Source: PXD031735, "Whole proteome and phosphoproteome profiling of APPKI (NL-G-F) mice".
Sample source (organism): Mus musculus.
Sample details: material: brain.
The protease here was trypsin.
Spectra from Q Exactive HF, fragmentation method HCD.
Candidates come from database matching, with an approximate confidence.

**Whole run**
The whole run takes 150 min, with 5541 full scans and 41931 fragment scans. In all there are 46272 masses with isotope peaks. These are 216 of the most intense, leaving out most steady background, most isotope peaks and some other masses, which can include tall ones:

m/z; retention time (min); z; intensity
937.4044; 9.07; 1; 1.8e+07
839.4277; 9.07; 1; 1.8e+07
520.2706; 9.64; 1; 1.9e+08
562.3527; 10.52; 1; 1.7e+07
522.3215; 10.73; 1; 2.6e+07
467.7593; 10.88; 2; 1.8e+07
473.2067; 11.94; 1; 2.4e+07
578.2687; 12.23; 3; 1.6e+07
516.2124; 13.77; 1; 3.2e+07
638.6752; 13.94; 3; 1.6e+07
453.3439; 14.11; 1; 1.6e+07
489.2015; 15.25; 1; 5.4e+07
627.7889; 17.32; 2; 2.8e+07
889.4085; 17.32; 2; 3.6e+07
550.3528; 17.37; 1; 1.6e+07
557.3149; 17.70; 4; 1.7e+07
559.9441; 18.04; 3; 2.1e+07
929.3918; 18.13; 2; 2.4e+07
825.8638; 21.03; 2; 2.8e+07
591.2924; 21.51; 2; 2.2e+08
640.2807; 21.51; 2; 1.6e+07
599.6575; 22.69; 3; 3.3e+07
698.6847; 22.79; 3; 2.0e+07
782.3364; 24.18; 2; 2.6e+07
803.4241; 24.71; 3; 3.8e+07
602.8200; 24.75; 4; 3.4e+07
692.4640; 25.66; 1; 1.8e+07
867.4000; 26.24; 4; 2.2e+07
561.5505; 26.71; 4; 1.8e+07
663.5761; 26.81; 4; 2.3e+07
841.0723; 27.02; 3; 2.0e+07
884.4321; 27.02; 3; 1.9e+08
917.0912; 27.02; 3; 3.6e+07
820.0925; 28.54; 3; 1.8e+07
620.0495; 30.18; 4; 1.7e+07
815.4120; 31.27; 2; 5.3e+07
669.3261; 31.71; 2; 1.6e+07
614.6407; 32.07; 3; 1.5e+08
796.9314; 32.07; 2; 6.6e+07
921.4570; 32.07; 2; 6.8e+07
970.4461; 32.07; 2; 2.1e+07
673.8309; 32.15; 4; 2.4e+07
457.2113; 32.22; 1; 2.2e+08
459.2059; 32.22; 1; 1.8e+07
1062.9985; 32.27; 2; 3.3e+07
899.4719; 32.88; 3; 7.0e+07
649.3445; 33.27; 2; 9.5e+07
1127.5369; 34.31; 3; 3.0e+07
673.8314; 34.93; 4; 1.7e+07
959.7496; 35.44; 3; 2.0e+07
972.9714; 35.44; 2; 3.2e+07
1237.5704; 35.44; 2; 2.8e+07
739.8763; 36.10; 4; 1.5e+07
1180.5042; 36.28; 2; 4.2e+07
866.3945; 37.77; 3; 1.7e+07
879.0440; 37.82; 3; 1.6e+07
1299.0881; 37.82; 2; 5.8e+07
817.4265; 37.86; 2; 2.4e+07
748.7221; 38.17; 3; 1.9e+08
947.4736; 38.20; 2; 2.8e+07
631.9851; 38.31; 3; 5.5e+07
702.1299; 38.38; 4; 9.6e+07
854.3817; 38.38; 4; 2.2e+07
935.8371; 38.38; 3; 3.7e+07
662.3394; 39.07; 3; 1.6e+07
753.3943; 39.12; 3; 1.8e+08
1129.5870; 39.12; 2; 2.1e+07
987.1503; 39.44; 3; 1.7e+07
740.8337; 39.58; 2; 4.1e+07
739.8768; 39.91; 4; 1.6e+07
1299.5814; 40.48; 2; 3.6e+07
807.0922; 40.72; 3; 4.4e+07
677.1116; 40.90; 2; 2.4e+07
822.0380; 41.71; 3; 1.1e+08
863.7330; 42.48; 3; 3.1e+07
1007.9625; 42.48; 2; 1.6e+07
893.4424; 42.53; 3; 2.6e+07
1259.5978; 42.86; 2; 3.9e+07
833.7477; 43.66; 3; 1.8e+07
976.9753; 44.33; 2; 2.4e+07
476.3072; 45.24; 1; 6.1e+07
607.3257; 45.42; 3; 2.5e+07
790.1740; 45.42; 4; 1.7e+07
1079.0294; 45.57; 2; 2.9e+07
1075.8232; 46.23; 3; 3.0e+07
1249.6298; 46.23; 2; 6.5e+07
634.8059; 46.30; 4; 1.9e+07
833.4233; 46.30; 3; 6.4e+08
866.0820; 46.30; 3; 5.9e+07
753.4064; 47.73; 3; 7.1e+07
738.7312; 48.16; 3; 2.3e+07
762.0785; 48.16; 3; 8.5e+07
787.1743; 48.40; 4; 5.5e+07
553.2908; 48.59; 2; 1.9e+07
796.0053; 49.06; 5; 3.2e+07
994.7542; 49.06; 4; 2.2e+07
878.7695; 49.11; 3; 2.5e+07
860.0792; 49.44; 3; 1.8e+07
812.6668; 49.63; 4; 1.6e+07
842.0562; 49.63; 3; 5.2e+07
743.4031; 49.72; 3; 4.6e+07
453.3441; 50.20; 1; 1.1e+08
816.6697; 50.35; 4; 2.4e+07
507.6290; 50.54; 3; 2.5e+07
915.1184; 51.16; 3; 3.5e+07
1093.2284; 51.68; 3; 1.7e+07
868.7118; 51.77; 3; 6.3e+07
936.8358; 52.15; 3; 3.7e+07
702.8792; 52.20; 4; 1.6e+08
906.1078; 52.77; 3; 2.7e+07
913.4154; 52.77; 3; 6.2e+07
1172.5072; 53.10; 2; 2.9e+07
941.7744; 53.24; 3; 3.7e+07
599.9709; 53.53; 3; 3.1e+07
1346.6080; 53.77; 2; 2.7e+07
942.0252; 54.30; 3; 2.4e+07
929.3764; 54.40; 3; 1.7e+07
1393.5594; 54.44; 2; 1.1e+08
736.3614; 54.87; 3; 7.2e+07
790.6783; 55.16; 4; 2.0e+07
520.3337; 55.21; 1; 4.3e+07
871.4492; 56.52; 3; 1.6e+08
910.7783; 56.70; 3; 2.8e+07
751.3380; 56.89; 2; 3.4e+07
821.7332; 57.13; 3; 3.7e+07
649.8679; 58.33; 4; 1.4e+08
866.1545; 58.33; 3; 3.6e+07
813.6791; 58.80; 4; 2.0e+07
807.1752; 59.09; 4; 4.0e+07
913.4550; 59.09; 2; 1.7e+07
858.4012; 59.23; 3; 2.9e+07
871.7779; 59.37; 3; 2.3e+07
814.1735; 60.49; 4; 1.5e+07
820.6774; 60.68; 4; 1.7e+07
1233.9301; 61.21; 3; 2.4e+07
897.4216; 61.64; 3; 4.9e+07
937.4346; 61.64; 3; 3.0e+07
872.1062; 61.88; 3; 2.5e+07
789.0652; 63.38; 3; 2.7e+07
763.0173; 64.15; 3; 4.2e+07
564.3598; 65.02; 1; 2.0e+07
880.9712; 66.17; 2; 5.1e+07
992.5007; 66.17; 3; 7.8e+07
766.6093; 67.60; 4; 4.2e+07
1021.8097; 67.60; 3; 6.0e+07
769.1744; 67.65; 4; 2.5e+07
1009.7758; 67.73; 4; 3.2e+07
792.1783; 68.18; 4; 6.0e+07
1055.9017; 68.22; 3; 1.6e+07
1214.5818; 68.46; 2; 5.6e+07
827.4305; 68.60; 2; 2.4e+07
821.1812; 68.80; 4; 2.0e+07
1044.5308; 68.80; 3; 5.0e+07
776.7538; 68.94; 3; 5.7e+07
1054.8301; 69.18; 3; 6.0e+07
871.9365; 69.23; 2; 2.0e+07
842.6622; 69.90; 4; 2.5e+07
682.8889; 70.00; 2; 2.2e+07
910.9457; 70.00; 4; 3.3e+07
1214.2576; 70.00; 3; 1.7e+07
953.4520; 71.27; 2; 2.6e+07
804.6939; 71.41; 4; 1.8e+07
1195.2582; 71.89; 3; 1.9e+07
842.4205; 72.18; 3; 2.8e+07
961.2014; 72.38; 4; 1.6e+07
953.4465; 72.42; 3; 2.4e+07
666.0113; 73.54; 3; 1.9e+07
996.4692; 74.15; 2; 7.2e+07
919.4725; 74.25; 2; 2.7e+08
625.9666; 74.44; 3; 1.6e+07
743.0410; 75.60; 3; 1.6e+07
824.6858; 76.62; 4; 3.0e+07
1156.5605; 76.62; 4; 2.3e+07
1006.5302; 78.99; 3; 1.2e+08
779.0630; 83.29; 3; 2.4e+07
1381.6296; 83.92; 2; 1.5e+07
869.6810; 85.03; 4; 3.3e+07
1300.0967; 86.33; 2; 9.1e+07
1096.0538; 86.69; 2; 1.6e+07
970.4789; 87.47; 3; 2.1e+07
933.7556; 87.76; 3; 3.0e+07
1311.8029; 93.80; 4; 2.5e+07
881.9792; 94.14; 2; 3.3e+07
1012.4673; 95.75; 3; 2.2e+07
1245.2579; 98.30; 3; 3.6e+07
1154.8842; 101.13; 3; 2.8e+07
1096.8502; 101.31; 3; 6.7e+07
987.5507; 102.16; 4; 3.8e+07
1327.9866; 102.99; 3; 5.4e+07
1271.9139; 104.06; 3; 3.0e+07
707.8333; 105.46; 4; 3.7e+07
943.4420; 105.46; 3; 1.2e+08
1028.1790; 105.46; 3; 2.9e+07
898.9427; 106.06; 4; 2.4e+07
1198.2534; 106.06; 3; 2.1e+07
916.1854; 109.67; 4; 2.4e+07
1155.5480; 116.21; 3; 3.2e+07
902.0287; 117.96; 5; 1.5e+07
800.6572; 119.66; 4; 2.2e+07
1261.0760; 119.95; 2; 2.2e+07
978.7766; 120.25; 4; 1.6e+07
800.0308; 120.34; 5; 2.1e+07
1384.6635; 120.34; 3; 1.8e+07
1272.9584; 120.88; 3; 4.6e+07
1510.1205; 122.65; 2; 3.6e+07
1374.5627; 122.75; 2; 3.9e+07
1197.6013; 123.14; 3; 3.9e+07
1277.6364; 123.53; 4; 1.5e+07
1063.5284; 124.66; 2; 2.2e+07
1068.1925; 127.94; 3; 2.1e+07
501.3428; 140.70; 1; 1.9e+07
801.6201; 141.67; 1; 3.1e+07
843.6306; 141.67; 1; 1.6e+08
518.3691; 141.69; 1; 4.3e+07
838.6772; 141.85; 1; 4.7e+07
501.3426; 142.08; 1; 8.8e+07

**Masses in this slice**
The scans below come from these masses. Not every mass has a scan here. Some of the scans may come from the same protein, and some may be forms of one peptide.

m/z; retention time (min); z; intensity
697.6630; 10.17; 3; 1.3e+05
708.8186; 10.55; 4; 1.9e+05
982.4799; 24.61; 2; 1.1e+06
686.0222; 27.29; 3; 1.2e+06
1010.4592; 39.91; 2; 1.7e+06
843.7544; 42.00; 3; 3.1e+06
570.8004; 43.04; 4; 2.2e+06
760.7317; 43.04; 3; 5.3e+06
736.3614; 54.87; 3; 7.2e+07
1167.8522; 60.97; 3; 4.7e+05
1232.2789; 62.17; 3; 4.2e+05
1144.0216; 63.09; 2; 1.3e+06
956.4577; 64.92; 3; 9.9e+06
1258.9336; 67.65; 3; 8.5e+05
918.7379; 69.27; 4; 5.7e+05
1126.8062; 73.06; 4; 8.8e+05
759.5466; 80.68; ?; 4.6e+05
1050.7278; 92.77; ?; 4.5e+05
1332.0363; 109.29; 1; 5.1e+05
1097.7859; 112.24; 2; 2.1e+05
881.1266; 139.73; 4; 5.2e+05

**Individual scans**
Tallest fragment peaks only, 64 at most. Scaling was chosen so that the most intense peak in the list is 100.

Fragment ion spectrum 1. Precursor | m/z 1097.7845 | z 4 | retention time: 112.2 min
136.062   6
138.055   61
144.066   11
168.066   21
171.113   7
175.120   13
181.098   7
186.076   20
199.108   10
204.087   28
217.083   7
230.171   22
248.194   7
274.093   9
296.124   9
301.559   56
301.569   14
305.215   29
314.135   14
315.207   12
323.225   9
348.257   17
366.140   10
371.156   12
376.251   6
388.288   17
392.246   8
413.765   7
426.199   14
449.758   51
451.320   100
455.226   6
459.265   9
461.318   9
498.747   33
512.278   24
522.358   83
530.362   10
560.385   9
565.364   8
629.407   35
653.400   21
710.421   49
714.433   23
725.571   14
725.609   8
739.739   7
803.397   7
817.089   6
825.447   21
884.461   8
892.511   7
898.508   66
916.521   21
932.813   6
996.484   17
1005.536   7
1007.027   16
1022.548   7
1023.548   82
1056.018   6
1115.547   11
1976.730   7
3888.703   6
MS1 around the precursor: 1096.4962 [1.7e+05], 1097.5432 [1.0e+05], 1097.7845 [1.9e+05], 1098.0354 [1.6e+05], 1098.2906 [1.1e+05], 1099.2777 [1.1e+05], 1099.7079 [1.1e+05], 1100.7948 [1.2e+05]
Likeliest peptide: [+304.2071]-RVS[+79.9663]GPDPK[+304.2071]PGS[+79.9663]NC[+58.0055]SPAQSALSEVSSVPTN[+0.9840]GMAK[+304.2071] selected as M+1, probable
Protein: Ubiquitin-like modifier-activating enzyme 1 (Uba1, Q02053)
Annotated peaks: 451.320 (y1+), 522.358 (y2+), 653.400 (y3+), 710.421 (y4+), 825.447 (y5+), 1023.548 (y7+), 512.278 (y7++), 461.318 (b1+), 560.385 (b2+), 996.484 (b6+), 498.747 (b6++), 1005.536 (y7-H2O+), 629.407 (b3-H3PO4+), 315.207 (b3-H3PO4++), 392.246 (b5-H3PO4++), 898.508 (b6-H3PO4+), 449.758 (b6-H3PO4++), 714.433 (b8-H3PO4++), 1056.018 (b14-H3PO4++), 171.113 (internal-PT-CO), 181.098 (internal-PT-H2O), 199.108 (internal-PT), 217.083 (internal-SE), 296.124 (internal-PTN[+0.9840]-H2O), 314.135 (internal-PTN[+0.9840]), 371.156 (internal-PTN[+0.9840]G), 455.226 (internal-PAQSA), 530.362 (internal-PK[+304.2071]), 305.215 (tag ion)

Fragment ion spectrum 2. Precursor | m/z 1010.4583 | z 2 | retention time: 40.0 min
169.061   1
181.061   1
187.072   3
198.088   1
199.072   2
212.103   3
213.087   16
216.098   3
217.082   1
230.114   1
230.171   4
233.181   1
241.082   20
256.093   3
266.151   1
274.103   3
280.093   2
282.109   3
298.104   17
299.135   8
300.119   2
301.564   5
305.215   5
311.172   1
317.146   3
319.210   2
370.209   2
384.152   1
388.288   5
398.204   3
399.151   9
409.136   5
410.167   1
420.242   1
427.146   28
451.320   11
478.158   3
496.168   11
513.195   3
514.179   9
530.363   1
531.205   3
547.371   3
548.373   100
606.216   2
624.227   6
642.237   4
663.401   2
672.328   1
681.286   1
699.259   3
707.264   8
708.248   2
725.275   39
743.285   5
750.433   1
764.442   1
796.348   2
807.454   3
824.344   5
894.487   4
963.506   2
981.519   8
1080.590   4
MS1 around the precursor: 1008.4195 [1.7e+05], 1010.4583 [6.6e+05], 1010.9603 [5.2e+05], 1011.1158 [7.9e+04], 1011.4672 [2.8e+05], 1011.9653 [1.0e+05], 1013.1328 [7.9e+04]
Likeliest peptide: [Acetyl]-S[Phospho]EGESQTVVSSGSDPK[TMTpro], confident
Protein: Nuclear receptor-binding protein (Nrbp1, Q99J45)
Annotated peaks: 451.320 (y1+), 548.373 (y2+), 663.401 (y3+), 750.433 (y4+), 807.454 (y5+), 894.487 (y6+), 981.519 (y7+), 1080.590 (y8+), 530.363 (y2-H2O+), 963.506 (y7-H2O+), 241.082 (b2-H3PO4+), 298.104 (b3-H3PO4+), 427.146 (b4-H3PO4+), 514.179 (b5-H3PO4+), 642.237 (b6-H3PO4+), 743.285 (b7-H3PO4+), 169.061 (internal-EG-H2O), 187.072 (internal-EG), 198.088 (internal-SQ-H2O), 199.072 (internal-ES-H2O), 212.103 (internal-QT-H2O), 213.087 (internal-DP), 216.098 (internal-SQ), 217.082 (internal-ES), 230.114 (internal-QT), 256.093 (internal-GES-H2O), 274.103 (internal-GES), 282.109 (internal-SDP-H2O), 299.135 (internal-SQT-H2O), 300.119 (internal-SDP), 317.146 (internal-SQT), 305.215 (tag ion)

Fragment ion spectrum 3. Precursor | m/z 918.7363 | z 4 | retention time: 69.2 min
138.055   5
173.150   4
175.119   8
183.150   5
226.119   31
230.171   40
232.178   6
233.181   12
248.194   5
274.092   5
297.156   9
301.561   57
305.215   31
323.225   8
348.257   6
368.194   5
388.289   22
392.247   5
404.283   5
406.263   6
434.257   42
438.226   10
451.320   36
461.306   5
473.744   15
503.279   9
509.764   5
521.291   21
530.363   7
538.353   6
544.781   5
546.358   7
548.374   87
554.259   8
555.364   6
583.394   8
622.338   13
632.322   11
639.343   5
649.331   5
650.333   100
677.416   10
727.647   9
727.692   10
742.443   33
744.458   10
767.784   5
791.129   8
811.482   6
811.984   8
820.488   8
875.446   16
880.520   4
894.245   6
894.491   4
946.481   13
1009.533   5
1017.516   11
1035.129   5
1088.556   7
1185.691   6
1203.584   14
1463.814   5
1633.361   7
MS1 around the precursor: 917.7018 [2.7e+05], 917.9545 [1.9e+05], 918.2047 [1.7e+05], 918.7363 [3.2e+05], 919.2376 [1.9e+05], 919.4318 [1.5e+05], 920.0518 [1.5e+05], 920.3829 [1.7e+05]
Likeliest peptide: [TMTpro]-ESEPQAAADATEVK[TMTpro]ES[Phospho]TEEK[TMTpro]PK[TMTpro] selected as M+1, possible; or [TMTpro]-ESEPQAAADATEVK[TMTpro]EST[Phospho]EEK[TMTpro]PK[TMTpro] selected as M+1, unlikely; or [TMTpro]-ESEPQAAADAT[Phospho]EVK[TMTpro]ESTEEK[TMTpro]PK[TMTpro] selected as M+1, unlikely
Protein: Brain acid soluble protein 1 (Basp1, Q91XV3)
Annotated peaks for the leading candidate: 451.320 (y1+), 548.374 (y2+), 555.364 (y4++), 434.257 (b1+), 521.291 (b2+), 650.333 (b3+), 875.446 (b5+), 946.481 (b6+), 1017.516 (b7+), 1088.556 (b8+), 1203.584 (b9+), 530.363 (y2-H2O+), 546.358 (y4-H2O++), 1035.129 (y10-H3PO4++), 1185.691 (y13-H3PO4++), 503.279 (b2-H2O+), 632.322 (b3-H2O+), 1009.533 (b14-H2O++), 406.263 (a1+), 622.338 (a3+), 226.119 (internal-PQ), 297.156 (internal-PQA), 368.194 (internal-PQAA), 554.259 (internal-PQAAAD), 305.215 (tag ion)

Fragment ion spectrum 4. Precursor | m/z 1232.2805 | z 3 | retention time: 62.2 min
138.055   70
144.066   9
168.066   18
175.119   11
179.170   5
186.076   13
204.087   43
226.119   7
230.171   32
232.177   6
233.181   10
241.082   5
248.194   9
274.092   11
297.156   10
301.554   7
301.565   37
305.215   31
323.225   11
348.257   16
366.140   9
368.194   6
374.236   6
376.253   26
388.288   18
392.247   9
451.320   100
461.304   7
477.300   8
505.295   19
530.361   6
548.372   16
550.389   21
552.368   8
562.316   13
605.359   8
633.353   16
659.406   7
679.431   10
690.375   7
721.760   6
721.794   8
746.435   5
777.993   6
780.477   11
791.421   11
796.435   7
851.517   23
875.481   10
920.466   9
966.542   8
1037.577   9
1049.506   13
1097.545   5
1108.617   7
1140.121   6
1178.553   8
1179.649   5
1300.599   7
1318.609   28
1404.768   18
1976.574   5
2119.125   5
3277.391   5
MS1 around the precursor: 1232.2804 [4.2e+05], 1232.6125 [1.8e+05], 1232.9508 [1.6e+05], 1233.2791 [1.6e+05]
Likeliest peptide: [TMTpro]-AEGAGTEEEGT[Phospho]PK[TMTpro]ESEPQAAADATEVK[TMTpro], confident
Protein: Brain acid soluble protein 1 (Basp1, Q91XV3)
Annotated peaks: 451.320 (y1+), 550.389 (y2+), 679.431 (y3+), 780.477 (y4+), 851.517 (y5+), 966.542 (y6+), 1037.577 (y7+), 1108.617 (y8+), 1179.649 (y9+), 1404.768 (y11+), 1140.121 (y16++), 376.253 (b1+), 505.295 (b2+), 562.316 (b3+), 633.353 (b4+), 690.375 (b5+), 791.421 (b6+), 920.466 (b7+), 1049.506 (b8+), 1178.553 (b9+), 1318.609 (b11-H3PO4+), 348.257 (a1+), 477.300 (a2+), 605.359 (a4+), 226.119 (internal-PQ), 297.156 (internal-PQA), 368.194 (internal-PQAA), 530.361 (internal-PK[TMTpro]), 659.406 (internal-PK[TMTpro]E), 746.435 (internal-PK[TMTpro]ES), 875.481 (internal-PK[TMTpro]ESE), 305.215 (tag ion)

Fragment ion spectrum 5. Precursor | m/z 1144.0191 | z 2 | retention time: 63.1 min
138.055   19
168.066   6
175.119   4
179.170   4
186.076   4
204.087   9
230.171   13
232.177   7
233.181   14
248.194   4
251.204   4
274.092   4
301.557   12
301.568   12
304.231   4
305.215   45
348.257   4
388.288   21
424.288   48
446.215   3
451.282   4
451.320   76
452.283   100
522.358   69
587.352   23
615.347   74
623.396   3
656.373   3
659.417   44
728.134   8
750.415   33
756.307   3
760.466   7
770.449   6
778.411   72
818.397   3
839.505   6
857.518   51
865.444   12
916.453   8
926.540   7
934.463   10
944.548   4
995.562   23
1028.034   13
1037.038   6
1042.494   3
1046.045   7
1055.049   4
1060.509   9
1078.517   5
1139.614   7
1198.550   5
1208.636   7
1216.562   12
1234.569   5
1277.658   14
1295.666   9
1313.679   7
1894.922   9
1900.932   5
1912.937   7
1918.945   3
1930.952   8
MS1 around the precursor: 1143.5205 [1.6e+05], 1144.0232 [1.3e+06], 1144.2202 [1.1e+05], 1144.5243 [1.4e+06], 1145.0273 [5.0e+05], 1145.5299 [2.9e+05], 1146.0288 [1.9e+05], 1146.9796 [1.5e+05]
Likeliest peptide: [TMTpro]-FYYSS[Phospho]GSSS[Phospho]PTHAK[TMTpro], possible; or [TMTpro]-FYYSS[Phospho]GSS[Phospho]SPTHAK[TMTpro], unlikely; or [TMTpro]-FYYSSGS[Phospho]SS[Phospho]PTHAK[TMTpro], unlikely; or [TMTpro]-FYYSSGSS[Phospho]S[Phospho]PTHAK[TMTpro], unlikely
Protein: Claudin-11 (Cldn11, Q60771)
Annotated peaks for the leading candidate: 451.320 (y1+), 522.358 (y2+), 659.417 (y3+), 760.466 (y4+), 857.518 (y5+), 452.283 (b1+), 615.347 (b2+), 778.411 (b3+), 865.444 (b4+), 839.505 (y5-H2O+), 926.540 (y6-H3PO4+), 934.463 (b5-H3PO4+), 1078.517 (b7-H3PO4+), 424.288 (a1+), 587.352 (a2+), 750.415 (a3+), 305.215 (tag ion)

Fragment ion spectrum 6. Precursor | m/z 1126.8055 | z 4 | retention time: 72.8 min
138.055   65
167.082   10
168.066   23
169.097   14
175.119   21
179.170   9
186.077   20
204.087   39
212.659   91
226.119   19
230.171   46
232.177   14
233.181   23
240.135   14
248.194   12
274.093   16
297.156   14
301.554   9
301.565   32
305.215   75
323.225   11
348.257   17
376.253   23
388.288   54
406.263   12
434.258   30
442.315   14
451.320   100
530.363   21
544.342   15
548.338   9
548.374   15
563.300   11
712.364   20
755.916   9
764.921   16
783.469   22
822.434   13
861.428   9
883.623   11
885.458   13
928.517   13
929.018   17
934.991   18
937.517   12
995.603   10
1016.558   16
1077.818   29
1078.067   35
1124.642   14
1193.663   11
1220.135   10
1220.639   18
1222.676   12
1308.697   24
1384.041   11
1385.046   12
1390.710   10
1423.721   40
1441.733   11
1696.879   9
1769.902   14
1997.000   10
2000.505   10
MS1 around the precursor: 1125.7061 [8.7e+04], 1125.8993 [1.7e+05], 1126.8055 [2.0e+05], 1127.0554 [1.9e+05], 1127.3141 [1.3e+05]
Likeliest peptide: [TMTpro]-EEK[TMTpro]ES[Phospho]DDK[TMTpro]PEIEDVGS[Phospho]DEEEEEK[TMTpro]K[TMTpro] selected as M+1, confident
Protein: Heat shock protein HSP 90-alpha (Hsp90aa1, P07901)
Annotated peaks: 451.320 (y1+), 883.623 (y2+), 442.315 (y2++), 764.921 (y7++), 822.434 (y8++), 434.258 (b1+), 563.300 (b2+), 995.603 (b3+), 1124.642 (b4+), 755.916 (y7-H2O++), 1769.902 (y10-H3PO4+), 885.458 (y10-H3PO4++), 934.991 (y11-H3PO4++), 1193.663 (b5-H3PO4+), 1308.697 (b6-H3PO4+), 1423.721 (b7-H3PO4+), 712.364 (b7-H3PO4++), 928.517 (b8-H3PO4++), 1220.135 (b13-H3PO4++), 406.263 (a1+), 305.215 (tag ion), 929.018 (b8-H3PO4++ M+1), 1220.639 (b13-H3PO4++ M+1)

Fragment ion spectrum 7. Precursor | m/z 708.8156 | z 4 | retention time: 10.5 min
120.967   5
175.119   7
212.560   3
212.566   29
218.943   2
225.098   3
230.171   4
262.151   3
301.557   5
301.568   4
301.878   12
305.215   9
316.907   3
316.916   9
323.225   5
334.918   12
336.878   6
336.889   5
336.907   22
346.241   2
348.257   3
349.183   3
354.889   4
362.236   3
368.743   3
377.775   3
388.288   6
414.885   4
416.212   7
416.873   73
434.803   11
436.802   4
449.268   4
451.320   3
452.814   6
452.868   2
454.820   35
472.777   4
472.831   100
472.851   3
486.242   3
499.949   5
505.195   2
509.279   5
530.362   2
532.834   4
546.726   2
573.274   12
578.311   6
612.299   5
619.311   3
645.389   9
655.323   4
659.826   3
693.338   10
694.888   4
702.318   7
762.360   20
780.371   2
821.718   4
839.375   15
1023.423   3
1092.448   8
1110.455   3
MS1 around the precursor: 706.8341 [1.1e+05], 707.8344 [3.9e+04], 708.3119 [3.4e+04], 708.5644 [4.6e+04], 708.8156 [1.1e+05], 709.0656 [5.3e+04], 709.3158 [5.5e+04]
Likeliest peptide: [TMTpro]-GSEDSPPK[TMTpro]HS[Phospho]S[Phospho]N[Deamidated]HESHSSR selected as M+1, possible; or [TMTpro]-GSEDS[Phospho]PPK[TMTpro]HS[Phospho]SNHESHSSR selected as M+2, unlikely; or [TMTpro]-GSEDS[Phospho]PPK[TMTpro]HSS[Phospho]NHESHSSR selected as M+2, unlikely
Protein: Phosphatidylserine synthase 1 (Ptdss1, Q99LH2)
Annotated peaks for the leading candidate: 175.119 (y1+), 262.151 (y2+), 349.183 (y3+), 486.242 (y4+), 573.274 (y5+), 702.318 (y6+), 839.375 (y7+), 362.236 (b1+), 449.268 (b2+), 578.311 (b3+), 693.338 (b4+), 780.371 (b5+), 1023.423 (y9-H3PO4+), 762.360 (b5-H2O+), 694.888 (b8-H2O++), 305.215 (tag ion)

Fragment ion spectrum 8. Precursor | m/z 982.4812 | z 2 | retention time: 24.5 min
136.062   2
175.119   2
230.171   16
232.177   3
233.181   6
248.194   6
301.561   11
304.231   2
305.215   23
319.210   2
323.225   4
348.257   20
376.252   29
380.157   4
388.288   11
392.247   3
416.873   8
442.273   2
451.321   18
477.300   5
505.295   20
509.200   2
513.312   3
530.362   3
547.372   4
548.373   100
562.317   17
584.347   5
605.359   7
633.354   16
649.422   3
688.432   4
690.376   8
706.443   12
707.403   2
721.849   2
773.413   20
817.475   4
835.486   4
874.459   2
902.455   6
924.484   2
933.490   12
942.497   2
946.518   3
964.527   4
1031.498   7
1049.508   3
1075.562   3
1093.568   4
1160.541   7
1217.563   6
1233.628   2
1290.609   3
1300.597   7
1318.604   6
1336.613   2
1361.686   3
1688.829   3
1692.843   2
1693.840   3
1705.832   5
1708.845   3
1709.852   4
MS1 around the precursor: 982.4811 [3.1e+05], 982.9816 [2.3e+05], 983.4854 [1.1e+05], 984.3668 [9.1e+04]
Compared with scan 4, this peptide measures about 1730.87 Da lighter. The peaks in common include that scan's b1+, b2+, b3+, b4+, b5+ and y1+.
Likeliest peptide: [TMTpro]-AEGAGT[Phospho]EEEGTPK[TMTpro], confident
Protein: Brain acid soluble protein 1 (Basp1, Q91XV3)
Annotated peaks: 451.321 (y1+), 548.373 (y2+), 649.422 (y3+), 706.443 (y4+), 835.486 (y5+), 964.527 (y6+), 1093.568 (y7+), 376.252 (b1+), 505.295 (b2+), 562.317 (b3+), 633.354 (b4+), 690.376 (b5+), 530.362 (y2-H2O+), 688.432 (y4-H2O+), 817.475 (y5-H2O+), 946.518 (y6-H2O+), 1075.562 (y7-H2O+), 1233.628 (y9-H3PO4+), 1361.686 (y11-H3PO4+), 773.413 (b6-H3PO4+), 902.455 (b7-H3PO4+), 1031.498 (b8-H3PO4+), 1160.541 (b9-H3PO4+), 1217.563 (b10-H3PO4+), 1318.604 (b11-H3PO4+), 348.257 (a1+), 477.300 (a2+), 605.359 (a4+), 933.490 (p-H3PO4++), 305.215 (tag ion)

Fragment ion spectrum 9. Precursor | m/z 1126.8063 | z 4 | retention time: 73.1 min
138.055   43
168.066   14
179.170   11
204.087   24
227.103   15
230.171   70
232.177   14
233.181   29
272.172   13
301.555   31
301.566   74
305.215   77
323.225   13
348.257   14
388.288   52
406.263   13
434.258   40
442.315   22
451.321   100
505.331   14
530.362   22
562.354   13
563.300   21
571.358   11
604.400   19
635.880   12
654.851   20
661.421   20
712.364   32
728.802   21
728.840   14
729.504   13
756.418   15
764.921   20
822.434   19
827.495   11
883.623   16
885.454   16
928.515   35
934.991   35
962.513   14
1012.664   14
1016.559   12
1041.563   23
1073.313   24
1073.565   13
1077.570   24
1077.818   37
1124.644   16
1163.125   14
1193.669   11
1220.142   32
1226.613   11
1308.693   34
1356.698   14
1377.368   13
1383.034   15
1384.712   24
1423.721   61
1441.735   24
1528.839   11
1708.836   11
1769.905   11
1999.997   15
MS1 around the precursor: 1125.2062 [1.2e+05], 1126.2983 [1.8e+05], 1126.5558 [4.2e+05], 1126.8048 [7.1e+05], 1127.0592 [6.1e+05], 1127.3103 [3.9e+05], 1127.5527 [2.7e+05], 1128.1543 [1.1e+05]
Likeliest peptide: [TMTpro]-EEK[TMTpro]ES[Phospho]DDK[TMTpro]PEIEDVGS[Phospho]DEEEEEK[TMTpro]K[TMTpro] selected as M+1, confident
Protein: Heat shock protein HSP 90-alpha (Hsp90aa1, P07901)
Annotated peaks: 451.321 (y1+), 883.623 (y2+), 442.315 (y2++), 1012.664 (y3+), 571.358 (y4++), 635.880 (y5++), 1528.839 (y7+), 764.921 (y7++), 822.434 (y8++), 434.258 (b1+), 563.300 (b2+), 1124.644 (b4+), 562.354 (y4-H2O++), 1769.905 (y10-H3PO4+), 885.454 (y10-H3PO4++), 934.991 (y11-H3PO4++), 1226.613 (y16-H3PO4++), 1193.669 (b5-H3PO4+), 1308.693 (b6-H3PO4+), 654.851 (b6-H3PO4++), 1423.721 (b7-H3PO4+), 712.364 (b7-H3PO4++), 928.515 (b8-H3PO4++), 1041.563 (b10-H3PO4++), 1220.142 (b13-H3PO4++), 406.263 (a1+), 227.103 (internal-PE), 530.362 (internal-K[TMTpro]P), 305.215 (tag ion)

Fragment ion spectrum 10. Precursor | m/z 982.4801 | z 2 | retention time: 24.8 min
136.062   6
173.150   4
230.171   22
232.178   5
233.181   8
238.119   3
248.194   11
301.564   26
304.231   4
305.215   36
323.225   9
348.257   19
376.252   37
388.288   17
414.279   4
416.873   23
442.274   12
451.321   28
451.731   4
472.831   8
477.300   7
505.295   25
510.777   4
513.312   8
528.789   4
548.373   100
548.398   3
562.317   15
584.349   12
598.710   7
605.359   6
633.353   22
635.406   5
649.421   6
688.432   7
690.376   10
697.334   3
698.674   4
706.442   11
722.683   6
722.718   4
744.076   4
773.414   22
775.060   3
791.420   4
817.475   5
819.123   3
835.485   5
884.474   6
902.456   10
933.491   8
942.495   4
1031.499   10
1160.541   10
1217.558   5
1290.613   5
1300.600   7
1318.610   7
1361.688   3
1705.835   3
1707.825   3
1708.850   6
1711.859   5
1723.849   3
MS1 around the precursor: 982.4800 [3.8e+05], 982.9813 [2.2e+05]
The same precursor as scan 8 and at about the same time. Recurring here: scan 8's b3+, b4+, b5+, y1+, y2+, y3+, y4+ and y5+.
Likeliest peptide: [TMTpro]-AEGAGT[Phospho]EEEGTPK[TMTpro], confident
Protein: Brain acid soluble protein 1 (Basp1, Q91XV3)
Annotated peaks: 451.321 (y1+), 548.373 (y2+), 649.421 (y3+), 706.442 (y4+), 835.485 (y5+), 376.252 (b1+), 505.295 (b2+), 562.317 (b3+), 633.353 (b4+), 690.376 (b5+), 688.432 (y4-H2O+), 817.475 (y5-H2O+), 1361.688 (y11-H3PO4+), 773.414 (b6-H3PO4+), 902.456 (b7-H3PO4+), 1031.499 (b8-H3PO4+), 1160.541 (b9-H3PO4+), 1217.558 (b10-H3PO4+), 1318.610 (b11-H3PO4+), 348.257 (a1+), 477.300 (a2+), 605.359 (a4+), 933.491 (p-H3PO4++), 305.215 (tag ion)

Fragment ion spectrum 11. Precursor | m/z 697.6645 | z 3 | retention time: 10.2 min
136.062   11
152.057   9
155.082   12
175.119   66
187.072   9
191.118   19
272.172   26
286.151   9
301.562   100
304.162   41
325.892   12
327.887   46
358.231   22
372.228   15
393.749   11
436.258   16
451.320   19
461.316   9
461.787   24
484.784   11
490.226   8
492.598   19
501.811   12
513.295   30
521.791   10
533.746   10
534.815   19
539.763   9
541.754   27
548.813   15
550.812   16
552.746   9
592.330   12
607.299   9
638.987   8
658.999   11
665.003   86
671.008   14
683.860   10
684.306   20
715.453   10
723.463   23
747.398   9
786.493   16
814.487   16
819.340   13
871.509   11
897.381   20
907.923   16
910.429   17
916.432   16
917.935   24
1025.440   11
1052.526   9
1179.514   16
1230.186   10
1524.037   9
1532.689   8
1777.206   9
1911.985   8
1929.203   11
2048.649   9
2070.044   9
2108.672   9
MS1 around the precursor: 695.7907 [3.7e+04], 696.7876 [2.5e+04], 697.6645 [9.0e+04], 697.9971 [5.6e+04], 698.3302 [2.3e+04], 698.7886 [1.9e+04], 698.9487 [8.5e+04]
Likeliest peptide: [TMTpro]-RGPGAAGPGASGS[Phospho]GHGEER, probable
Protein: Alpha-2A adrenergic receptor (Adra2a, Q01338)
Annotated peaks: 175.119 (y1+), 304.162 (y2+), 490.226 (y4+), 684.306 (y6+), 461.316 (b1+), 372.228 (b5++), 814.487 (b6+), 871.509 (b7+), 436.258 (b7++), 484.784 (b8++), 513.295 (b9++), 548.813 (b10++), 592.330 (b11++), 286.151 (y2-H2O+), 897.381 (y9-H3PO4+), 1025.440 (y11-H3PO4+), 1179.514 (y13-H3PO4+), 1532.689 (y18-H3PO4+), 683.860 (b14-H3PO4++), 786.493 (a6+), 665.003 (p-H3PO4+++)

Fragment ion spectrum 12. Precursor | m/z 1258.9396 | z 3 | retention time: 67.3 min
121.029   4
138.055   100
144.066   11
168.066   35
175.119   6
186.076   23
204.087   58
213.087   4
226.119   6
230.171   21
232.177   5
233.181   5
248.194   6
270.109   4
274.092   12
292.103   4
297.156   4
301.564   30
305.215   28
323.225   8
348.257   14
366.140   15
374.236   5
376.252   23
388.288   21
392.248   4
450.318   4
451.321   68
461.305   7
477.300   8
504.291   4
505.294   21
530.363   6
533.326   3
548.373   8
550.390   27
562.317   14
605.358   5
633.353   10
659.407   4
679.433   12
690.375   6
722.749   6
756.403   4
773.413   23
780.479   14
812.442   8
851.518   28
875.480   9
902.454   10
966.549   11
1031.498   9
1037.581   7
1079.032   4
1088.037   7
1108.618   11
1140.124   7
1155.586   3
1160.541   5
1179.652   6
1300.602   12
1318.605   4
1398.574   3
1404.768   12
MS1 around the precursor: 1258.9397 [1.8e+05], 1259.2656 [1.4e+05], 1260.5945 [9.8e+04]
Relative to scan 4, the neutral mass is about 79.98 Da heavier. The peaks in common include scan 4's y4+, y5+, y6+, y7+, y8+, y9+, y11+ and y16++.
Likeliest peptide: [TMTpro]-AEGAGT[Phospho]EEEGT[Phospho]PK[TMTpro]ESEPQAAADATEVK[TMTpro], probable; or [TMTpro]-AEGAGT[Phospho]EEEGTPK[TMTpro]ES[Phospho]EPQAAADATEVK[TMTpro], unlikely
Protein: Brain acid soluble protein 1 (Basp1, Q91XV3)
Annotated peaks for the leading candidate: 451.321 (y1+), 550.390 (y2+), 679.433 (y3+), 780.479 (y4+), 851.518 (y5+), 966.549 (y6+), 1037.581 (y7+), 1108.618 (y8+), 1179.652 (y9+), 1404.768 (y11+), 1140.124 (y16++), 376.252 (b1+), 505.294 (b2+), 562.317 (b3+), 633.353 (b4+), 690.375 (b5+), 773.413 (b6-H3PO4+), 902.454 (b7-H3PO4+), 1031.498 (b8-H3PO4+), 1160.541 (b9-H3PO4+), 1398.574 (b11-H3PO4+), 348.257 (a1+), 477.300 (a2+), 605.358 (a4+), 226.119 (internal-PQ), 297.156 (internal-PQA), 530.363 (internal-PK[TMTpro]), 659.407 (internal-PK[TMTpro]E), 875.480 (internal-PK[TMTpro]ESE), 305.215 (tag ion)

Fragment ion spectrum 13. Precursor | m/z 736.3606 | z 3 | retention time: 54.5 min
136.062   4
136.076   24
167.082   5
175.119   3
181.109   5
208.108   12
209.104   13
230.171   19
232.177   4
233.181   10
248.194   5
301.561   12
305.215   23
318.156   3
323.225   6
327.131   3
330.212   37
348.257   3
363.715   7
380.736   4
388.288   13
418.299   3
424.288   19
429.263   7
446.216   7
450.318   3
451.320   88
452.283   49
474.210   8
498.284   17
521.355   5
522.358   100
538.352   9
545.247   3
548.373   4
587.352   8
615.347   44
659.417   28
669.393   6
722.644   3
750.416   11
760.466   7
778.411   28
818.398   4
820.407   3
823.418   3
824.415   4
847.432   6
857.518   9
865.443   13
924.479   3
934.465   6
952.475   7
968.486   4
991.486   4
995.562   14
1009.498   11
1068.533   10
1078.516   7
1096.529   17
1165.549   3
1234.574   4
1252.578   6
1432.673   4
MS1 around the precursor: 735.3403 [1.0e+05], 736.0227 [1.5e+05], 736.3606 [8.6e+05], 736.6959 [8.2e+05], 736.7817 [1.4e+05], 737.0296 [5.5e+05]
Likeliest peptide: [TMTpro]-FYYSSGSSS[Phospho]PTHAK[TMTpro], likely; or [TMTpro]-FYYSSGSS[Phospho]SPTHAK[TMTpro], unlikely; or [TMTpro]-FYYSSGS[Phospho]SSPTHAK[TMTpro], unlikely
Protein: Claudin-11 (Cldn11, Q60771)
Annotated peaks for the leading candidate: 451.320 (y1+), 522.358 (y2+), 659.417 (y3+), 330.212 (y3++), 760.466 (y4+), 380.736 (y4++), 857.518 (y5+), 429.263 (y5++), 452.283 (b1+), 615.347 (b2+), 778.411 (b3+), 865.443 (b4+), 952.475 (b5+), 1009.498 (b6+), 1096.529 (b7+), 847.432 (b4-H2O+), 934.465 (b5-H2O+), 991.486 (b6-H2O+), 1078.516 (b7-H2O+), 1165.549 (b8-H2O+), 1252.578 (b9-H3PO4+), 424.288 (a1+), 587.352 (a2+), 750.416 (a3+), 924.479 (a5+), 1068.533 (a7+), 181.109 (internal-HA-CO), 209.104 (internal-HA), 136.076 (immonium Y), 305.215 (tag ion)

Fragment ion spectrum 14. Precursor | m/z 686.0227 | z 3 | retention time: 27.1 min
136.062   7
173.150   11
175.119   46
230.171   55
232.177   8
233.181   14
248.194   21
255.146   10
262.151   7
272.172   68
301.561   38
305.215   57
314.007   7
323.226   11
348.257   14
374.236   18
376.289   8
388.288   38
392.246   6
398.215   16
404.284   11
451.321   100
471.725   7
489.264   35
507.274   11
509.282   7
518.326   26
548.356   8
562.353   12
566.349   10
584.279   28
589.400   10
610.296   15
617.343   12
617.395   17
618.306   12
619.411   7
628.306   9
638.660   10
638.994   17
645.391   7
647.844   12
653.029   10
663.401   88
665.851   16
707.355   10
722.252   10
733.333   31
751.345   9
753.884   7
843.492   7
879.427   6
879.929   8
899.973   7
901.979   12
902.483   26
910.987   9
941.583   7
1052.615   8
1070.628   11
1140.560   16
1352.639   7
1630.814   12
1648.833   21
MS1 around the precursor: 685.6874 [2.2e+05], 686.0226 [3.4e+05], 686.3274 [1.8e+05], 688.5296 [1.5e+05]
Likeliest peptide: [TMTpro]-S[Phospho]DEDEK[TMTpro]PDK[TMTpro] selected as M+1, confident
Protein: Transcription elongation factor A protein-like 3 (Tceal3, Q8R0A5)
Annotated peaks: 451.321 (y1+), 566.349 (y2+), 663.401 (y3+), 548.356 (y4++), 645.391 (y3-H2O+), 489.264 (b2-H3PO4+), 618.306 (b3-H3PO4+), 733.333 (b4-H3PO4+), 647.844 (b6-H3PO4++), 753.884 (b8-H3PO4++), 653.029 (p-H3PO4+++), 305.215 (tag ion)

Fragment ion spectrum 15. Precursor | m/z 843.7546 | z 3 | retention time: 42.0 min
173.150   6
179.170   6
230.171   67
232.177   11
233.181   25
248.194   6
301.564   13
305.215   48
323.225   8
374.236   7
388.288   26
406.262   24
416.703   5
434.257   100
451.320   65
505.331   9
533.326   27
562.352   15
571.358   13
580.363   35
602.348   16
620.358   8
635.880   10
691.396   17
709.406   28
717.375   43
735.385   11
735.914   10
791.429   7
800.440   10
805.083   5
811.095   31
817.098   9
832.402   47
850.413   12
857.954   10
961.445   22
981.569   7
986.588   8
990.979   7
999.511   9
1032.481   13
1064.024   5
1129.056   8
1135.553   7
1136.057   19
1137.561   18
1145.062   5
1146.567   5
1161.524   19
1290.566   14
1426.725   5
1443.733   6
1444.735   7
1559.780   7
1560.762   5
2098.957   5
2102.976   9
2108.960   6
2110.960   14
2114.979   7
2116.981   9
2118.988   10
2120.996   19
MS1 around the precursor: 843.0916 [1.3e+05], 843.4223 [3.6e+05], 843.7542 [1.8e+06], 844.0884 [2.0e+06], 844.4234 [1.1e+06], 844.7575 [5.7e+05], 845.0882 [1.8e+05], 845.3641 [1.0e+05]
Likeliest peptide: [TMTpro]-EVS[Phospho]DDEAEEK[TMTpro]EEK[TMTpro], confident
Protein: Heat shock protein HSP 90-alpha (Hsp90aa1, P07901)
Annotated peaks: 451.320 (y1+), 580.363 (y2+), 709.406 (y3+), 571.358 (y4++), 635.880 (y5++), 735.914 (y7++), 800.440 (y8++), 857.954 (y9++), 434.257 (b1+), 533.326 (b2+), 562.352 (y2-H2O+), 691.396 (y3-H2O+), 791.429 (y8-H2O++), 999.511 (y12-H3PO4++), 602.348 (b3-H3PO4+), 717.375 (b4-H3PO4+), 832.402 (b5-H3PO4+), 961.445 (b6-H3PO4+), 1032.481 (b7-H3PO4+), 1161.524 (b8-H3PO4+), 1290.566 (b9-H3PO4+), 990.979 (b12-H3PO4++), 406.262 (a1+), 505.331 (a2+), 811.095 (p-H3PO4+++), 305.215 (tag ion)

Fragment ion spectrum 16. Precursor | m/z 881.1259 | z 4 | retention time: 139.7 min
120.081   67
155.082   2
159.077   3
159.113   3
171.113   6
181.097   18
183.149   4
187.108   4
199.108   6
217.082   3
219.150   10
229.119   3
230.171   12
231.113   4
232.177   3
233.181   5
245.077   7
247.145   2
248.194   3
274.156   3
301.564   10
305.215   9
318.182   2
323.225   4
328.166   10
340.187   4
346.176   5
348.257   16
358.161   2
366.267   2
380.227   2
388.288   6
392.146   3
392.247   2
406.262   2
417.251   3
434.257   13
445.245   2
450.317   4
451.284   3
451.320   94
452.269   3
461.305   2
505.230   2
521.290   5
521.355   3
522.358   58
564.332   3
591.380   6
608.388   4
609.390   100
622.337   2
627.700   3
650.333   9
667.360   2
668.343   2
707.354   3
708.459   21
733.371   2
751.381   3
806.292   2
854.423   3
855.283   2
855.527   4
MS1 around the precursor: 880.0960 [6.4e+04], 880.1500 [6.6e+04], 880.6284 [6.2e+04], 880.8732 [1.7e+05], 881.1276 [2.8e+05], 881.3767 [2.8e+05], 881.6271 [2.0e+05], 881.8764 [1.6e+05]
Likeliest peptide: none found

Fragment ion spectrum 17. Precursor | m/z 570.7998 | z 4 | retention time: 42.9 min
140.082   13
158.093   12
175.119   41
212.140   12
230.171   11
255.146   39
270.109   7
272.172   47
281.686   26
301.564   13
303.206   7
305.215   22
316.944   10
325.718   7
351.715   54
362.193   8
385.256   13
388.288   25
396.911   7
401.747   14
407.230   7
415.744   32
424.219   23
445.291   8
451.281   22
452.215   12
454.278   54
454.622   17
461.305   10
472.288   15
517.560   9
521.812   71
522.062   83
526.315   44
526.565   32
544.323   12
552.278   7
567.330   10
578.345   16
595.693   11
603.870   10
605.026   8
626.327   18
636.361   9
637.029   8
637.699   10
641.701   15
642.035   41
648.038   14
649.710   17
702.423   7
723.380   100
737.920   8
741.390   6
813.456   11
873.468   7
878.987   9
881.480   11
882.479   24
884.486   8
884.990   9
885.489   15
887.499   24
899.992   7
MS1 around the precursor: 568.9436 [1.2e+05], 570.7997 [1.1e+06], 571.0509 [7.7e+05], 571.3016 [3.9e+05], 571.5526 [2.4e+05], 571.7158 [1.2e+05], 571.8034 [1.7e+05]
Likeliest peptide: [TMTpro]-TRAS[Phospho]QVK[TMTpro]PGDS[Phospho]LPR, probable; or [TMTpro]-T[Phospho]RASQVK[TMTpro]PGDS[Phospho]LPR, unlikely
Protein: Alpha-2A adrenergic receptor (Adra2a, Q01338)
Annotated peaks for the leading candidate: 175.119 (y1+), 272.172 (y2+), 385.256 (y3+), 281.686 (b2++), 158.093 (y1-NH3+), 255.146 (y2-NH3+), 454.278 (y4-H3PO4+), 626.327 (y6-H3PO4+), 723.380 (y7-H3PO4+), 362.193 (y7-H3PO4++), 578.345 (y8-H3PO4++), 702.423 (b4-H3PO4+), 351.715 (b4-H3PO4++), 415.744 (b5-H3PO4++), 270.109 (internal-PGD), 305.215 (tag ion)

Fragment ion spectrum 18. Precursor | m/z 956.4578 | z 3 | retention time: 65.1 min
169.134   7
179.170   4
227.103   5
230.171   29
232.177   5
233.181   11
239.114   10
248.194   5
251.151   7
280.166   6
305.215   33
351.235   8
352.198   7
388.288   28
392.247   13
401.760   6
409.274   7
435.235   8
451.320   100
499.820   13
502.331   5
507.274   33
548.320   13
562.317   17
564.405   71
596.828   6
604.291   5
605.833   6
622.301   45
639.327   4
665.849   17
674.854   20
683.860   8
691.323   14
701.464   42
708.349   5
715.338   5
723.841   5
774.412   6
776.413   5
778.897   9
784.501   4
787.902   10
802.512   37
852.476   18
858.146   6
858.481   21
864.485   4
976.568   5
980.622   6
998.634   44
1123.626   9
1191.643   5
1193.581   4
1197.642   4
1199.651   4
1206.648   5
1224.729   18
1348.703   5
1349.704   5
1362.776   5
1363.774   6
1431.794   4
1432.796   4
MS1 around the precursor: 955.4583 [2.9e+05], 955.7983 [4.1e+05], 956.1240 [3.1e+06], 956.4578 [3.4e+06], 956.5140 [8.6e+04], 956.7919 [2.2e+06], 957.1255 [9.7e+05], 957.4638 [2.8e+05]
Likeliest peptide: no peptide assigned

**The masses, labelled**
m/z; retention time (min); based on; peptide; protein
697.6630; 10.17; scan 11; [TMTpro]-RGPGAAGPGASGS[Phospho]GHGEER; Adra2a
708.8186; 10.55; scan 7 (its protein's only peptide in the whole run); [TMTpro]-GSEDSPPK[TMTpro]HS[Phospho]S[Phospho]N[Deamidated]HESHSSR selected as M+1 (modification uncertain); Ptdss1 (rests on one peptide)
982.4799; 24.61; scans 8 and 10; [TMTpro]-AEGAGT[Phospho]EEEGTPK[TMTpro]; Basp1
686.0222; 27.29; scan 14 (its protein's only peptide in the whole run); [TMTpro]-S[Phospho]DEDEK[TMTpro]PDK[TMTpro] selected as M+1; Tceal3 (rests on one peptide)
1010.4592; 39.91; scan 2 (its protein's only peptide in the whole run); [Acetyl]-S[Phospho]EGESQTVVSSGSDPK[TMTpro]; Nrbp1 (rests on one peptide)
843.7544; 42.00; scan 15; [TMTpro]-EVS[Phospho]DDEAEEK[TMTpro]EEK[TMTpro]; Hsp90aa1
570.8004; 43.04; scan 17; [TMTpro]-TRAS[Phospho]QVK[TMTpro]PGDS[Phospho]LPR (site uncertain); Adra2a
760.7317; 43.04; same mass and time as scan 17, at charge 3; [TMTpro]-TRAS[Phospho]QVK[TMTpro]PGDS[Phospho]LPR (site uncertain); Adra2a
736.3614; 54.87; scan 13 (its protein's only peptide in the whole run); [TMTpro]-FYYSSGSSS[Phospho]PTHAK[TMTpro] (site uncertain); Cldn11 (rests on one peptide)
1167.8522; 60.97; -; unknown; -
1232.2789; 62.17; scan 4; [TMTpro]-AEGAGTEEEGT[Phospho]PK[TMTpro]ESEPQAAADATEVK[TMTpro]; Basp1
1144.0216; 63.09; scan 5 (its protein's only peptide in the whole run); [TMTpro]-FYYSS[Phospho]GSSS[Phospho]PTHAK[TMTpro] (site uncertain); Cldn11 (rests on one peptide)
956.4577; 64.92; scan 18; unknown; -
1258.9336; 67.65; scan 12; [TMTpro]-AEGAGT[Phospho]EEEGT[Phospho]PK[TMTpro]ESEPQAAADATEVK[TMTpro] (site uncertain); Basp1
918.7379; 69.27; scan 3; [TMTpro]-ESEPQAAADATEVK[TMTpro]ES[Phospho]TEEK[TMTpro]PK[TMTpro] selected as M+1 (site uncertain); Basp1
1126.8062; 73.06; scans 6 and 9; [TMTpro]-EEK[TMTpro]ES[Phospho]DDK[TMTpro]PEIEDVGS[Phospho]DEEEEEK[TMTpro]K[TMTpro] selected as M+1; Hsp90aa1
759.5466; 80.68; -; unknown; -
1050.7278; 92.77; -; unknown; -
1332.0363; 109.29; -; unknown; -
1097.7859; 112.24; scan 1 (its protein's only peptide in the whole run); [+304.2071]-RVS[+79.9663]GPDPK[+304.2071]PGS[+79.9663]NC[+58.0055]SPAQSALSEVSSVPTN[+0.9840]GMAK[+304.2071] selected as M+1; Uba1 (rests on one peptide)
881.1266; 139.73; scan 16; unknown; -

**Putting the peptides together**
- Scans 3, 4, 8, 10 and 12: 3 peptides of Brain acid soluble protein 1 (Basp1, Q91XV3). These scans cover residues 26-60 of its 226 residues.
- Scans 6, 9 and 15: 2 peptides of Heat shock protein HSP 90-alpha (Hsp90aa1, P07901). These scans cover residues 229-241 and 248-271 of its 733 residues.
- Scans 11 and 17: 2 peptides of Alpha-2A adrenergic receptor (Adra2a, Q01338). These scans cover residues 336-368 of its 465 residues.